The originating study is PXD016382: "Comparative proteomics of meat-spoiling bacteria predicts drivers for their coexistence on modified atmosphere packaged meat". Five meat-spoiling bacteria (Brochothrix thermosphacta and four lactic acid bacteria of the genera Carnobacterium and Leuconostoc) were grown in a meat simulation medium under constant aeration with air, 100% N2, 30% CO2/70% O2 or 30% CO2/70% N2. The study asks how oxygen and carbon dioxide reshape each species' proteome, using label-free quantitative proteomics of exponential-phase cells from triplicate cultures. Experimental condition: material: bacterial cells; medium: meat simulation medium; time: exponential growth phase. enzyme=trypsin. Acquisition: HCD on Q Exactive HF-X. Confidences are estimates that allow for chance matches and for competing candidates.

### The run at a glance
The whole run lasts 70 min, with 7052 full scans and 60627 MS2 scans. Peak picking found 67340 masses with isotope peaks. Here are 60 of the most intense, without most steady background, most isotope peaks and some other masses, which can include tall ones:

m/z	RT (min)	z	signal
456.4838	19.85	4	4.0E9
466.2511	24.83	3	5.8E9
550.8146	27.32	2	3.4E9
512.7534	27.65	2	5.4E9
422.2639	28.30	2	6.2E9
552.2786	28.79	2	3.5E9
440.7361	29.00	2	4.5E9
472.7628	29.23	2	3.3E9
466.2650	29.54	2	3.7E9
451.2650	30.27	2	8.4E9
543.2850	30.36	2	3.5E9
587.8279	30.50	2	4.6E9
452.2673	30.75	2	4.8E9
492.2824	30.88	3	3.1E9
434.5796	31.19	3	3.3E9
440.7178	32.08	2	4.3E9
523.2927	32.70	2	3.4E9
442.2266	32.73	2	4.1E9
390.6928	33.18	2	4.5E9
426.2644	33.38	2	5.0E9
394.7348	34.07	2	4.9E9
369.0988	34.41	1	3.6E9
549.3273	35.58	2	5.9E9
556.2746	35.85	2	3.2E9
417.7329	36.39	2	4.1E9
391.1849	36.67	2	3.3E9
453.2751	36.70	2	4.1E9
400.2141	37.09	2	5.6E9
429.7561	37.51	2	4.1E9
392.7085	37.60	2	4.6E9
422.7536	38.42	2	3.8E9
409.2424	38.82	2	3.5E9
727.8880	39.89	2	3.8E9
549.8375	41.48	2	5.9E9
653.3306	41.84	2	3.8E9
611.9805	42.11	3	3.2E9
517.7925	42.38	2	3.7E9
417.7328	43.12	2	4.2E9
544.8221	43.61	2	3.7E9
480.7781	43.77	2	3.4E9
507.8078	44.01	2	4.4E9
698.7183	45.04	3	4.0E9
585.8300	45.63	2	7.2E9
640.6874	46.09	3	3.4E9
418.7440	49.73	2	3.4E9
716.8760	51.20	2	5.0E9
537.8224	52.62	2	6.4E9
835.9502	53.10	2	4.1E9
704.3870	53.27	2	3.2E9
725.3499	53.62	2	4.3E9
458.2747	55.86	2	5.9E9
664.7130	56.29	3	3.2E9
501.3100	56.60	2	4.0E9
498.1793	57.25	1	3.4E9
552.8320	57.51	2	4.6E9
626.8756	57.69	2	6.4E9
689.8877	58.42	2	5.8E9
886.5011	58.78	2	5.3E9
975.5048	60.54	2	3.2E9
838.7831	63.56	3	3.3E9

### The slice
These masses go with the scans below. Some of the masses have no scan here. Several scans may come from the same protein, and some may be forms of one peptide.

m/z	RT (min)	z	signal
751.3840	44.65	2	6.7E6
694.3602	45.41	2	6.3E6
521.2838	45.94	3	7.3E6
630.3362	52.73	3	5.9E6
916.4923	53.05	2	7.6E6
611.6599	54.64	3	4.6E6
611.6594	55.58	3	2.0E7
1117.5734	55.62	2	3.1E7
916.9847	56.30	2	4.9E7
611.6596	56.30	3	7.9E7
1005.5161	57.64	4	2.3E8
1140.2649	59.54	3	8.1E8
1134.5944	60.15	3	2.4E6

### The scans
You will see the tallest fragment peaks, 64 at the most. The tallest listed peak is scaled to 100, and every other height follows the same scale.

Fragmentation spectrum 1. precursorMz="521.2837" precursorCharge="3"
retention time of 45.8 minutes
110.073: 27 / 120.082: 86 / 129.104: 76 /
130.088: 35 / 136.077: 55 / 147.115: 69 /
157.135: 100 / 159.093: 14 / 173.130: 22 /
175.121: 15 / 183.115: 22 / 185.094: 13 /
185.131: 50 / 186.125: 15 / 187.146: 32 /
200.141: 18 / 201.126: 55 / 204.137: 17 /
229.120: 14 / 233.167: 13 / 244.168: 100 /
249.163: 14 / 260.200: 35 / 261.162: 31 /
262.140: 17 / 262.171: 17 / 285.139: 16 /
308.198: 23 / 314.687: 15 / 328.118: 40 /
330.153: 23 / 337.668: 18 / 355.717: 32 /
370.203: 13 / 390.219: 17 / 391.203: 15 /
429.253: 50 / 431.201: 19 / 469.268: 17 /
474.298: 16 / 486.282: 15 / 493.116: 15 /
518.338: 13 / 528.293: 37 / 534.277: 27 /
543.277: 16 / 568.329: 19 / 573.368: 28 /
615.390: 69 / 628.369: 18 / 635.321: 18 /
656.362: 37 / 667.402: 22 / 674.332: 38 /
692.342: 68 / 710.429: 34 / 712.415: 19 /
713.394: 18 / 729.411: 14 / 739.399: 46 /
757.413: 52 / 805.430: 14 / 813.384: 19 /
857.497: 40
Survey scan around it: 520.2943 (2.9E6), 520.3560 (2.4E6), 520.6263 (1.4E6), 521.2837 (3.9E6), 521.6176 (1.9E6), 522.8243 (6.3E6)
What it could be:
1. AMRPSLTLGTGSWGK (confidence 99%)
From: Aldehyde-alcohol dehydrogenase (adhE, A0ABS7V234)
Peak labels: y1-H2O (129.10); y1 (147.12); y7 (692.34); b7 (757.41); b7-H2O (739.40); y7-H2O (674.33); b6 (656.36); y1-NH3 (130.09); y5 (534.28); y6 (635.32); a6 (628.37); y7-H2O 2+ (337.67); y2 (204.14); y3 (390.22); b5 (543.28); y2-H2O (186.13); immonium W (159.09); y8 (805.43); b7-H2O 2+ (370.20)

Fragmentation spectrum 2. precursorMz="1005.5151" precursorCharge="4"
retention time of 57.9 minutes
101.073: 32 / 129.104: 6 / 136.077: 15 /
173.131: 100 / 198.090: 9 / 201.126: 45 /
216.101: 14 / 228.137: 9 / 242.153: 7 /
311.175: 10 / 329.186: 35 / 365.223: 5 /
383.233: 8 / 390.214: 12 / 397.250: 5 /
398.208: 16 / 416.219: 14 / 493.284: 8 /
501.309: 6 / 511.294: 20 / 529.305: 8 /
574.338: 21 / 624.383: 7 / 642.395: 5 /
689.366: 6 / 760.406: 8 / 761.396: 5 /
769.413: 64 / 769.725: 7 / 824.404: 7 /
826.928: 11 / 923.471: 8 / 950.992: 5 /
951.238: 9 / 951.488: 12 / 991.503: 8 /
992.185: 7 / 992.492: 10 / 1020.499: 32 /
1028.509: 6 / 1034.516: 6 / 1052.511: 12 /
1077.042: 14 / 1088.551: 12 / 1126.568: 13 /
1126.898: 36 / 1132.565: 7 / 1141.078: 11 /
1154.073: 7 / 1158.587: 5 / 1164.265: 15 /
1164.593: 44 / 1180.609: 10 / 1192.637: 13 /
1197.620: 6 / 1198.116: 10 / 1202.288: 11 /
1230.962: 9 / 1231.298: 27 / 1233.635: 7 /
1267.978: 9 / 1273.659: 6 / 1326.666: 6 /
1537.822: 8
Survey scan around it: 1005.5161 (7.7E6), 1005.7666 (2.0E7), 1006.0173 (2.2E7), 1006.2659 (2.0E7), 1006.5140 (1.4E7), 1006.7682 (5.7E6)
What it could be:
1. TVQSLLNYQGAGHNAAIQIGSQDDPFIKEYADAIGASR (confidence 99%)
From: Aldehyde-alcohol dehydrogenase (adhE, A0ABS7V234)
Peak labels: a2 (173.13); y14 2+ (769.41); b2 (201.13); b3 (329.19); y19 2+ (1020.50); immonium Q (101.07); y35 3+ iso1 (1231.30); y6 (574.34); b5-H2O (511.29); b4-H2O (398.21); immonium Y (136.08); y20 2+ (1077.04); b4 (416.22); int. QS (216.10); y4 (390.21); y31 3+ (1088.55); y10 (1052.51); y15 2+ (826.93); y21 2+ (1141.08); y11 (1180.61); b3-H2O (311.18); y22 2+ iso1 (1198.12); int. QS-H2O (198.09); y35 3+ (1230.96); int. VQ (228.14); y8 (760.41); y9 (923.47); b5 (529.31); y29 3+ (991.50); y14 (1537.82); y21-NH3 2+ (1132.57); b6-H2O (624.38); int. IQ (242.15); y7 (689.37); y22 2+ (1197.62); a5 (501.31); b11-NH3 (1158.59); b6 (642.40)

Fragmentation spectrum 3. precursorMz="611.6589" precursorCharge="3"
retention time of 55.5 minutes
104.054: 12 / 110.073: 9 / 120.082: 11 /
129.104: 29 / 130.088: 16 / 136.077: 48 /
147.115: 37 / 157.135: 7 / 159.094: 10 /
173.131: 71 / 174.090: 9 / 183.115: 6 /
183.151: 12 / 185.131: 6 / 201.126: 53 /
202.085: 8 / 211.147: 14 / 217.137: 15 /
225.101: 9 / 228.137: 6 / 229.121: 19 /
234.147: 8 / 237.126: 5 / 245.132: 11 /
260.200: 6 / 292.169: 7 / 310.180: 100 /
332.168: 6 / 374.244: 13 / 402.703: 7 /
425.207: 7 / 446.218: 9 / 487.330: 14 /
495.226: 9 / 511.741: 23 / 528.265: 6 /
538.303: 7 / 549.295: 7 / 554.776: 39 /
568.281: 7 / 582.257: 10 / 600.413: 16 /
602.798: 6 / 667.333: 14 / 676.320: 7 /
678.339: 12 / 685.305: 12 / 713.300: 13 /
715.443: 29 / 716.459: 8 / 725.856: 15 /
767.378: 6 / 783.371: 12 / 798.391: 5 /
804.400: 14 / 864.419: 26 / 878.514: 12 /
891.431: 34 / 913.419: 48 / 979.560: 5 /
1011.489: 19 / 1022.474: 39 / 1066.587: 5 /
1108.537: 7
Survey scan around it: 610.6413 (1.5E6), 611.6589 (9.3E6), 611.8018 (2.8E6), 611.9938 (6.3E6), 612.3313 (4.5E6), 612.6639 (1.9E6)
What it could be:
1. NSLSHN(+0.98)LSTYDLLNIK (confidence 85%)
2. N(+0.98)SLSHNLSTYDLLNIK (confidence 5%)
The peaks do not settle the modification site.
From: Aldehyde-alcohol dehydrogenase (adhE, A0ABS7V234)
Peak labels, taking the likeliest candidate: immonium Y (136.08); y1 (147.12); y6 (715.44); y1-H2O (129.10); y1-NH3 (130.09); y5 (600.41); y4 (487.33); y3 (374.24); y7 (878.51); a2 (174.09); immonium H (110.07); b2 (202.09); b7 (767.38); y2 (260.20); y8 (979.56); y9 (1066.59)

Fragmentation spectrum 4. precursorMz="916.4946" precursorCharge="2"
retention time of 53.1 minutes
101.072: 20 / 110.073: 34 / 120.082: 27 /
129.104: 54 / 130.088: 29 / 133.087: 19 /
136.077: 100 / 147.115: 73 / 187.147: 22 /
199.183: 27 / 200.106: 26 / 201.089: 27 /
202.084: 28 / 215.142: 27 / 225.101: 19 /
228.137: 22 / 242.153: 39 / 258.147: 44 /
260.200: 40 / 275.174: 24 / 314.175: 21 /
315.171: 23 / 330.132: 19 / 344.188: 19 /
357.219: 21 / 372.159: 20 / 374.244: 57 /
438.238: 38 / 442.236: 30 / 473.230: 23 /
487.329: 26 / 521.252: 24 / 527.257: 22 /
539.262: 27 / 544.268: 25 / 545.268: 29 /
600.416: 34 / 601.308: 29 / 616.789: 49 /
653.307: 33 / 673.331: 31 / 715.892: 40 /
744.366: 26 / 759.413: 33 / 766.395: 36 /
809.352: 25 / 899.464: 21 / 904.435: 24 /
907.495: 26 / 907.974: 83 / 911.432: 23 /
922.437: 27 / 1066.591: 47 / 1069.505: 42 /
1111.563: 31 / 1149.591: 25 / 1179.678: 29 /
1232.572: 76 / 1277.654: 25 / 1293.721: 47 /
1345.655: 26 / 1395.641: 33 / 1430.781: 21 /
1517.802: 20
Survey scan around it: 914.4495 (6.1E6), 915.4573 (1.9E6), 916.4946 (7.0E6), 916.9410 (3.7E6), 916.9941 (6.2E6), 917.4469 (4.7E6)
Against scan 3, the neutral mass is about 0.98 Da lighter. Shared peaks include that scan's b2, y1, y2, y3, y4, y5 and y9. Shifted by that mass: scan 3's b7 to 766.40.
What it could be:
1. NSLSHNLSTYDLLNIK (confidence 99%)
From: Aldehyde-alcohol dehydrogenase (adhE, A0ABS7V234)
Peak labels: immonium Y (136.08); precursor-NH3 2+ (907.97); b11 (1232.57); y1 (147.12); y3 (374.24); y1-H2O (129.10); b11 2+ (616.79); y11 (1293.72); y9 (1066.59); y12 2+ (715.89); y2 (260.20); b7 (766.40); y5 (600.42); immonium H (110.07); b6 (653.31); y13 2+ (759.41); b12 2+ (673.33); y10 (1179.68); y1-NH3 (130.09); b2 (202.08); b5 (539.26); b12 (1345.66); precursor-H2O 2+ (907.50); y4 (487.33); b5-H2O (521.25); b3 (315.17); int. NL (228.14); y3-NH3 (357.22); y12 (1430.78); y13 (1517.80); int. SH (225.10)

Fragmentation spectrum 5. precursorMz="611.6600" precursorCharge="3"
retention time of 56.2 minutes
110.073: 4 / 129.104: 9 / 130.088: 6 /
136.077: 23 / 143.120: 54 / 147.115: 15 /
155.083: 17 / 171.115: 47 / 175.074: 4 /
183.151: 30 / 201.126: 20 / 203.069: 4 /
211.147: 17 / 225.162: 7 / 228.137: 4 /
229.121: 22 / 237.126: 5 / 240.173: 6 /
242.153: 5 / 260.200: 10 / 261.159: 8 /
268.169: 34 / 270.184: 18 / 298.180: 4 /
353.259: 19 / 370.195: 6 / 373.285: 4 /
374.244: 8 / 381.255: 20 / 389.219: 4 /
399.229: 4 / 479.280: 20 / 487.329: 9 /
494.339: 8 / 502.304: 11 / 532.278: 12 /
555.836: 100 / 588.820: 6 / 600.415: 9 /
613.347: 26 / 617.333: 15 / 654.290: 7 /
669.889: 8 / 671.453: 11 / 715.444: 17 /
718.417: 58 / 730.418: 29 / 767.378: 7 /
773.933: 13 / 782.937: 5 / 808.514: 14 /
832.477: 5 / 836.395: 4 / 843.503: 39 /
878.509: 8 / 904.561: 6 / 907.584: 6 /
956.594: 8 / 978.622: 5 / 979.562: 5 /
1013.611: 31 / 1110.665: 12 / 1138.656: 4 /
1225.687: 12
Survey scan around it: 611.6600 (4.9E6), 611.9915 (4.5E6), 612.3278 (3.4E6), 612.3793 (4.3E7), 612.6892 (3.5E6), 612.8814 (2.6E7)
Same precursor as scan 3. A modification may sit on another residue here, which would move the fragments between the two sites. Shared peaks include scan 3's y1, y2, y3, y4, y5, y6, y7 and y8.
What it could be:
1. N(+0.98)SLSHNLSTYDLLNIK (confidence 85%)
2. something unlisted (confidence 15%)
From: Aldehyde-alcohol dehydrogenase (adhE, A0ABS7V234)
Peak labels: immonium Y (136.08); y6 (715.44); y1 (147.12); y2 (260.20); y1-H2O (129.10); y5 (600.42); y4 (487.33); y7 (878.51); y3 (374.24); b6 (654.29); b7 (767.38); y1-NH3 (130.09); y8 (979.56); immonium H (110.07); b2 (203.07); a2 (175.07); b8-H2O (836.40)

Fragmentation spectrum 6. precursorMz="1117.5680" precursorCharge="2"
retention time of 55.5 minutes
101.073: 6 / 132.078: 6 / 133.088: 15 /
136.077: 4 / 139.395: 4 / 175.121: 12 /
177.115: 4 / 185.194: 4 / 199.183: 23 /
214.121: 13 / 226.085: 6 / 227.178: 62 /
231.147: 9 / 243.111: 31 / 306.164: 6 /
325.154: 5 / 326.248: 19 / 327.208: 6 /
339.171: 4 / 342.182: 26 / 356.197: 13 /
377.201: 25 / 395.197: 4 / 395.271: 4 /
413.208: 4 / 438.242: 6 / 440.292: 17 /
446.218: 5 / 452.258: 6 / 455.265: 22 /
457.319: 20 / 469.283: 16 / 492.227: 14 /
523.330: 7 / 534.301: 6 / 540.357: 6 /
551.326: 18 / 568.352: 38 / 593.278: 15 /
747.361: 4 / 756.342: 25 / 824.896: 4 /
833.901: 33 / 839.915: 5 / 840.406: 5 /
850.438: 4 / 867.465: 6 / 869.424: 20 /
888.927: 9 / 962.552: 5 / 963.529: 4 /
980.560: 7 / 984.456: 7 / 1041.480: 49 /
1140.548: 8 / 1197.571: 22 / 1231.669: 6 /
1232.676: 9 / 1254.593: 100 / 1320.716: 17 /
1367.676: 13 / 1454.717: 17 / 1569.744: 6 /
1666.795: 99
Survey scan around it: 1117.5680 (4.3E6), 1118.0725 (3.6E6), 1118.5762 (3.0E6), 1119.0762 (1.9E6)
What it could be:
1. ILVNQPDSIGGVGDIYTDAMR (confidence 99%)
From: Aldehyde-alcohol dehydrogenase (adhE, A0ABS7V234)
Peak labels: y12 (1254.59); y16 (1666.80); b2 (227.18); y9 (1041.48); b5 (568.35); y16 2+ (833.90); int. NQ (243.11); int. VNQ (342.18); y3 (377.20); y6 (756.34); a2 (199.18); y11 (1197.57); int. LVNQ (455.27); y7 (869.42); b3 (326.25); b5-NH3 (551.33); b4 (440.29); y14 (1454.72); y5 (593.28); y4 (492.23); int. VN (214.12); y13 (1367.68); y1 (175.12); y17-H2O 2+ (888.93); b13-H2O (1232.68); y10 (1140.55); b9 (980.56); y8 (984.46); a5 (540.36); int. LVN (327.21); y2 (306.16); y15 (1569.74); b8 (867.47); immonium Q (101.07); b8-NH3 (850.44); int. PDSI (413.21); immonium Y (136.08); b9-NH3 (963.53); y16-H2O 2+ (824.90)

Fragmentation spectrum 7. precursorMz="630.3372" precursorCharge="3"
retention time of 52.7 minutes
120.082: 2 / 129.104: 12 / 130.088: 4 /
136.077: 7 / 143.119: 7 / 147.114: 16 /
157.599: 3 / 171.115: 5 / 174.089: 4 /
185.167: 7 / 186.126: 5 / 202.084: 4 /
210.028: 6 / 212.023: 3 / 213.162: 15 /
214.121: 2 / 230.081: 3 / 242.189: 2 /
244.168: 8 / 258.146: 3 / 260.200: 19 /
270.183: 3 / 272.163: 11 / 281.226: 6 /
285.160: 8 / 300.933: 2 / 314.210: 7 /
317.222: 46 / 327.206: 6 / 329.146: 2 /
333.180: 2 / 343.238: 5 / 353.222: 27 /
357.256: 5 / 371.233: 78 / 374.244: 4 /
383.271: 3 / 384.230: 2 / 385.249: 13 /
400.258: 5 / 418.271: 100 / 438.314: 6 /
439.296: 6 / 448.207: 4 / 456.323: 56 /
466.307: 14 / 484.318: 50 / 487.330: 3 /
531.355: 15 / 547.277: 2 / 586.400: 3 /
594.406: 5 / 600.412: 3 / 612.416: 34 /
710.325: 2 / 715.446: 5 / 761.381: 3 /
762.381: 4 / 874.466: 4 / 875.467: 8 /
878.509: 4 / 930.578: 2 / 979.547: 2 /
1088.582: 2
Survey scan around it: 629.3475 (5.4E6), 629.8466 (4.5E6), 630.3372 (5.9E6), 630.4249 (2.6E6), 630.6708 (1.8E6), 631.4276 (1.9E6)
What it could be:
1. NSLSH(+57.02)NLSTYDLLNIK (confidence 30%)
2. (+57.02)-NSLSHNLSTYDLLNIK (confidence 10%)
3. something unlisted (confidence 60%)
The peaks do not settle the modification site.
From: Aldehyde-alcohol dehydrogenase (adhE, A0ABS7V234), if the peptide is right
Peak labels, taking the likeliest candidate: y2 (260.20); y1 (147.11); y1-H2O (129.10); y4 2+ (244.17); immonium Y (136.08); y6 (715.45); b2 (202.08); y1-NH3 (130.09); y3 (374.24); a2 (174.09); y7 (878.51); y5 (600.41); y4 (487.33); y2-H2O (242.19); b6 (710.33)

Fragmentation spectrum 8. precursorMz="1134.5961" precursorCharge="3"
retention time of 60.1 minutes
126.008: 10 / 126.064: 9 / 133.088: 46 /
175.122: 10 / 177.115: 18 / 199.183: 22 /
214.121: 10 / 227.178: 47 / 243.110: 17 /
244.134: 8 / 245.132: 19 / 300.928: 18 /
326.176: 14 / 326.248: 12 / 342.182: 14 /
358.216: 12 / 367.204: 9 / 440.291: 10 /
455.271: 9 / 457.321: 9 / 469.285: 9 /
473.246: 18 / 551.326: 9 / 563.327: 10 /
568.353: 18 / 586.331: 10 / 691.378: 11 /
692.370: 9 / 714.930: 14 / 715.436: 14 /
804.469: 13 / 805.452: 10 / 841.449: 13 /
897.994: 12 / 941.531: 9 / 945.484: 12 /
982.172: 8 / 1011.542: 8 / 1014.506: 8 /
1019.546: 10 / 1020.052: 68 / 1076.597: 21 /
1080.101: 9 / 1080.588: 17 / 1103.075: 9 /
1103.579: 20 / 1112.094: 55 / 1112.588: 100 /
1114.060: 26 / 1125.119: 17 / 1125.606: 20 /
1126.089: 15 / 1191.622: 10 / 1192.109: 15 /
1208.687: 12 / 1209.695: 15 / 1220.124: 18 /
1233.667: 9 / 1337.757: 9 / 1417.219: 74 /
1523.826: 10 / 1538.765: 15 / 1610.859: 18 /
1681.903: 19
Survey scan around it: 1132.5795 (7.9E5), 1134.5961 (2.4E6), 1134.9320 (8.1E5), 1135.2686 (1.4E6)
What it could be: not identified

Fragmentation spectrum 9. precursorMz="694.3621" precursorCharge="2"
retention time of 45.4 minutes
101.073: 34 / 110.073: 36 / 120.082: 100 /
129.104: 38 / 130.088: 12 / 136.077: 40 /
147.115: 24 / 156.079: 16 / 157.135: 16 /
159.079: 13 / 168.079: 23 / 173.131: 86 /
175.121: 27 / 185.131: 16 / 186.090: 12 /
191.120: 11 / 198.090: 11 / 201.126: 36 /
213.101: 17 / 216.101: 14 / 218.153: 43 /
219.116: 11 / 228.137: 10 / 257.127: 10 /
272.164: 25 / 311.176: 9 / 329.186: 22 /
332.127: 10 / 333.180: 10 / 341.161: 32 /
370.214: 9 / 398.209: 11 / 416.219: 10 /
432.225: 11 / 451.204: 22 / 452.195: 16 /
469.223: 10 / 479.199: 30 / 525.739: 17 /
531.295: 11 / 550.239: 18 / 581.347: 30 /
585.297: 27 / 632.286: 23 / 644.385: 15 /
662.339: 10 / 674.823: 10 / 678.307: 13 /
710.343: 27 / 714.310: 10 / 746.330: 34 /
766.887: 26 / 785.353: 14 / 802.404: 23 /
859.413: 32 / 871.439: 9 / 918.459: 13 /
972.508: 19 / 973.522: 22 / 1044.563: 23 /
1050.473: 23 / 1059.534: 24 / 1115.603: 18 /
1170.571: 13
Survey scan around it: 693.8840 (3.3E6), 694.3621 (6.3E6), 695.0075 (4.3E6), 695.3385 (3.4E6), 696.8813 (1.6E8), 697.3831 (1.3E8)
Relative to scan 2, this peptide measures about 2631.32 Da lighter. Shared peaks include scan 2's b2, b3 and b4.
What it could be:
1. TVQSLLNYQGAGH (confidence 99%)
From: Aldehyde-alcohol dehydrogenase (adhE, A0ABS7V234)
Peak labels: a2 (173.13); immonium Y (136.08); b2 (201.13); immonium H (110.07); y7 (746.33); immonium Q (101.07); y8 (859.41); y4 (341.16); y11-H2O 2+ (585.30); y10 (1059.53); y6 (632.29); b3 (329.19); y9 (972.51); y2 (213.10); y5-NH3 (452.20); y1 (156.08); y11-NH3 (1170.57); int. GAG (186.09); b4-H2O (398.21); y5 (469.22); int. QGA (257.13); b4 (416.22); b3-H2O (311.18)

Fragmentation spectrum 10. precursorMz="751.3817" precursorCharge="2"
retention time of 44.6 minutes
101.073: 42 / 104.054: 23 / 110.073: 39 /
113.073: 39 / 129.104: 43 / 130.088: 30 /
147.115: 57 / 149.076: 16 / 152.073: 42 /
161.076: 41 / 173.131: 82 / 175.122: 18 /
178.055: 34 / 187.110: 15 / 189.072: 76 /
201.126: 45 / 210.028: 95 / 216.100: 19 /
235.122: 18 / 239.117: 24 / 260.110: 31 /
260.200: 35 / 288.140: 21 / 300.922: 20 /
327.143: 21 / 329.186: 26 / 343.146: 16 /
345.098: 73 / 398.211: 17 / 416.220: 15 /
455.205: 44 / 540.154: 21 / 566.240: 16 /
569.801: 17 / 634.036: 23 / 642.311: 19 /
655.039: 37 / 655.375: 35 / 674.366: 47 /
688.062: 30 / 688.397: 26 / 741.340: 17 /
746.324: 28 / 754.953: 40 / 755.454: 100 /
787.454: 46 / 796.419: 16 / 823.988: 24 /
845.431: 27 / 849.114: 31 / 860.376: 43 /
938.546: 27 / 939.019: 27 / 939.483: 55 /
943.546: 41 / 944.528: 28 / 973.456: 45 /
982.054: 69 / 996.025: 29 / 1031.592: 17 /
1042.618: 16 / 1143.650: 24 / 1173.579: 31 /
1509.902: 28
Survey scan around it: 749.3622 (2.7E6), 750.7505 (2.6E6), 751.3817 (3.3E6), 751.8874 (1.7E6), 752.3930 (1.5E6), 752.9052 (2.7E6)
Compared with scan 9, this peptide measures about 114.04 Da heavier. Shared peaks include that scan's b2, b3 and b4. Shifted by that mass: scan 9's y2 to 327.14 (y3 here), y4 to 455.21 (y5 here), y6 to 746.32 (y7 here), y7 to 860.38 (y8 here), y8 to 973.46 (y9 here).
What it could be:
1. TVQSLLNYQGAGHN (confidence 99%)
From: Aldehyde-alcohol dehydrogenase (adhE, A0ABS7V234)
Peak labels: a2 (173.13); b2 (201.13); y9 (973.46); y5 (455.21); y8 (860.38); immonium Q (101.07); immonium H (110.07); y11 (1173.58); y7 (746.32); b3 (329.19); y3 (327.14); b4-H2O (398.21); y6-NH3 (566.24); b4 (416.22)

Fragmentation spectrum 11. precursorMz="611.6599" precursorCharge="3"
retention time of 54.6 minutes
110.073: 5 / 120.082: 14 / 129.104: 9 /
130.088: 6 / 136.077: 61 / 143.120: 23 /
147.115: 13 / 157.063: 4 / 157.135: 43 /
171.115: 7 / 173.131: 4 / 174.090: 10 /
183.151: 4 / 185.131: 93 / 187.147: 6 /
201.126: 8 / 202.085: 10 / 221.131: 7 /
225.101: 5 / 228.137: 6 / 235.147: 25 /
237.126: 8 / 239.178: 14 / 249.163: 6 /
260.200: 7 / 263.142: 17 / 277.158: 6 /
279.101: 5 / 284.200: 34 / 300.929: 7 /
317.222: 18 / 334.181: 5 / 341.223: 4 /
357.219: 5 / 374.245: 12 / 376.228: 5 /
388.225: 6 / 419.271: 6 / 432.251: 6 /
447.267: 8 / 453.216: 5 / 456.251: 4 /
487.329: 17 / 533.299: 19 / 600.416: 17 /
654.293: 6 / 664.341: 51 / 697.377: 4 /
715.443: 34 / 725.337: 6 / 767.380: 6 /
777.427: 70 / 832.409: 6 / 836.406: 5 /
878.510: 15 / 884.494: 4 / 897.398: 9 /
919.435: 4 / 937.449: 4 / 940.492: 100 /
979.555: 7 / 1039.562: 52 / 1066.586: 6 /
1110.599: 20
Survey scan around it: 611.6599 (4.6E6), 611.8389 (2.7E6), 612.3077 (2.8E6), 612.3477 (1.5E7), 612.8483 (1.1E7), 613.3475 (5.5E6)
Same precursor as scan 5, but 2 min earlier. A modification may sit on another residue here, which would move the fragments between the two sites. Shared peaks include scan 5's y1, y2, y3, y4, y5, y6, y7 and y8.
What it could be:
1. NSLSHN(+0.98)LSTYDLLNIK (confidence 85%)
2. N(+0.98)SLSHNLSTYDLLNIK (confidence 10%)
The peaks do not settle the modification site.
From: Aldehyde-alcohol dehydrogenase (adhE, A0ABS7V234)
Peak labels, taking the likeliest candidate: immonium Y (136.08); y6 (715.44); y5 (600.42); y4 (487.33); y7 (878.51); y1 (147.12); y3 (374.25); b2 (202.09); a2 (174.09); y1-H2O (129.10); y2 (260.20); y8 (979.56); b7 (767.38); b6 (654.29); y9 (1066.59); y1-NH3 (130.09); immonium H (110.07); int. LSHN(+0.98) (453.22); y3-NH3 (357.22); b8-H2O (836.41); b9-H2O (937.45); int. DLLN (456.25); int. LLN (341.22)

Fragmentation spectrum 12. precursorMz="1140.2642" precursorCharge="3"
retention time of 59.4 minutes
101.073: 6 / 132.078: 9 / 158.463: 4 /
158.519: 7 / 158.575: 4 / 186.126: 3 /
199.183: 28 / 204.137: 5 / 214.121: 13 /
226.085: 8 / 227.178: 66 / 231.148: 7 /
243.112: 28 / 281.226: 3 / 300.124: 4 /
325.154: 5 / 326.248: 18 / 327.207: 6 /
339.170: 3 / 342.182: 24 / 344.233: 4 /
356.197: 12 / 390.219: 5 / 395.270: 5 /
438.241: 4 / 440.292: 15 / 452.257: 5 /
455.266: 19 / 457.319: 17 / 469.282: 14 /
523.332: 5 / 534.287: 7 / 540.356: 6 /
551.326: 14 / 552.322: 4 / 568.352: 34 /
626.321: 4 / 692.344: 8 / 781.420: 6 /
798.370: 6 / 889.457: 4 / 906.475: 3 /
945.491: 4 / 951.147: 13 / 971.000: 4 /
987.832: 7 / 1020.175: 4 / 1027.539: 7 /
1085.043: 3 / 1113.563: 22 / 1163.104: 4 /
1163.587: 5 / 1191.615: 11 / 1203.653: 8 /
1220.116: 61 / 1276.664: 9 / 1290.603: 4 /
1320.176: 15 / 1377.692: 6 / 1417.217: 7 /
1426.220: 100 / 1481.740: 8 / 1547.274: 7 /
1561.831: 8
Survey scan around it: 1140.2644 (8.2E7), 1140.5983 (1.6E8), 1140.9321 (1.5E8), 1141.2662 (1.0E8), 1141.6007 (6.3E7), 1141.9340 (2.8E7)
Compared with scan 6, this peptide measures about 1184.65 Da heavier. Shared peaks include that scan's b2, b3, b4 and b5. Shifted by that mass, divided by the ion's charge: that scan's y3 to 1561.83 (y15 here), y16 2+ to 1426.22 (y28 2+ here).
What it could be:
1. ILVNQPDSIGGVGDIYTDAMRPSLTLGTGSWGK (confidence 99%)
From: Aldehyde-alcohol dehydrogenase (adhE, A0ABS7V234)
Peak labels: y28 2+ (1426.22); b2 (227.18); y24 2+ (1220.12); b5 (568.35); int. NQ (243.11); a2 (199.18); int. VNQ (342.18); y21 2+ (1113.56); int. LVNQ (455.27); b3 (326.25); b4 (440.29); y26 2+ (1320.18); b5-NH3 (551.33); int. VN (214.12); y23 2+ (1191.62); y25 2+ (1276.66); y7 (692.34); y29-NH3 2+ (1481.74); y12 (1203.65); y15 (1561.83); y19 2+ (1027.54); y30 2+ (1547.27); y28-H2O 2+ (1417.22); y15 2+ (781.42); int. LVN (327.21); immonium Q (101.07); y27 2+ (1377.69); a5 (540.36); y3 (390.22); y2 (204.14); y22 2+ (1163.10); int. PDS (300.12); y18 2+ (971.00); y17 2+ (889.46); y9 (906.48); y20 2+ (1085.04); y2-H2O (186.13)

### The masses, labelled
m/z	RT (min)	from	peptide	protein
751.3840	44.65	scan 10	TVQSLLNYQGAGHN	adhE
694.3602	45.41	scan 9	TVQSLLNYQGAGH	adhE
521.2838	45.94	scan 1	AMRPSLTLGTGSWGK	adhE
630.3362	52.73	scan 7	NSLSH(+57.02)NLSTYDLLNIK (only a guess)	adhE, if the peptide is right
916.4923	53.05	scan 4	NSLSHNLSTYDLLNIK	adhE
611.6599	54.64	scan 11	NSLSHN(+0.98)LSTYDLLNIK (site uncertain)	adhE
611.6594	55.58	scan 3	NSLSHN(+0.98)LSTYDLLNIK (site uncertain)	adhE
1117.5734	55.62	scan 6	ILVNQPDSIGGVGDIYTDAMR	adhE
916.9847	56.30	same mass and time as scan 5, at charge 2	N(+0.98)SLSHNLSTYDLLNIK	adhE
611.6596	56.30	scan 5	N(+0.98)SLSHNLSTYDLLNIK	adhE
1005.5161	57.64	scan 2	TVQSLLNYQGAGHNAAIQIGSQDDPFIKEYADAIGASR	adhE
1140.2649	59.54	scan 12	ILVNQPDSIGGVGDIYTDAMRPSLTLGTGSWGK	adhE
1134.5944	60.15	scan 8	unknown	-

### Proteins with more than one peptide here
- Scans 1, 2, 3, 4, 5, 6, 9, 10, 11 and 12: 7 peptides of Aldehyde-alcohol dehydrogenase (adhE, A0ABS7V234). These scans cover residues 380-466 of its 900 residues. Scan 7 may belong here too.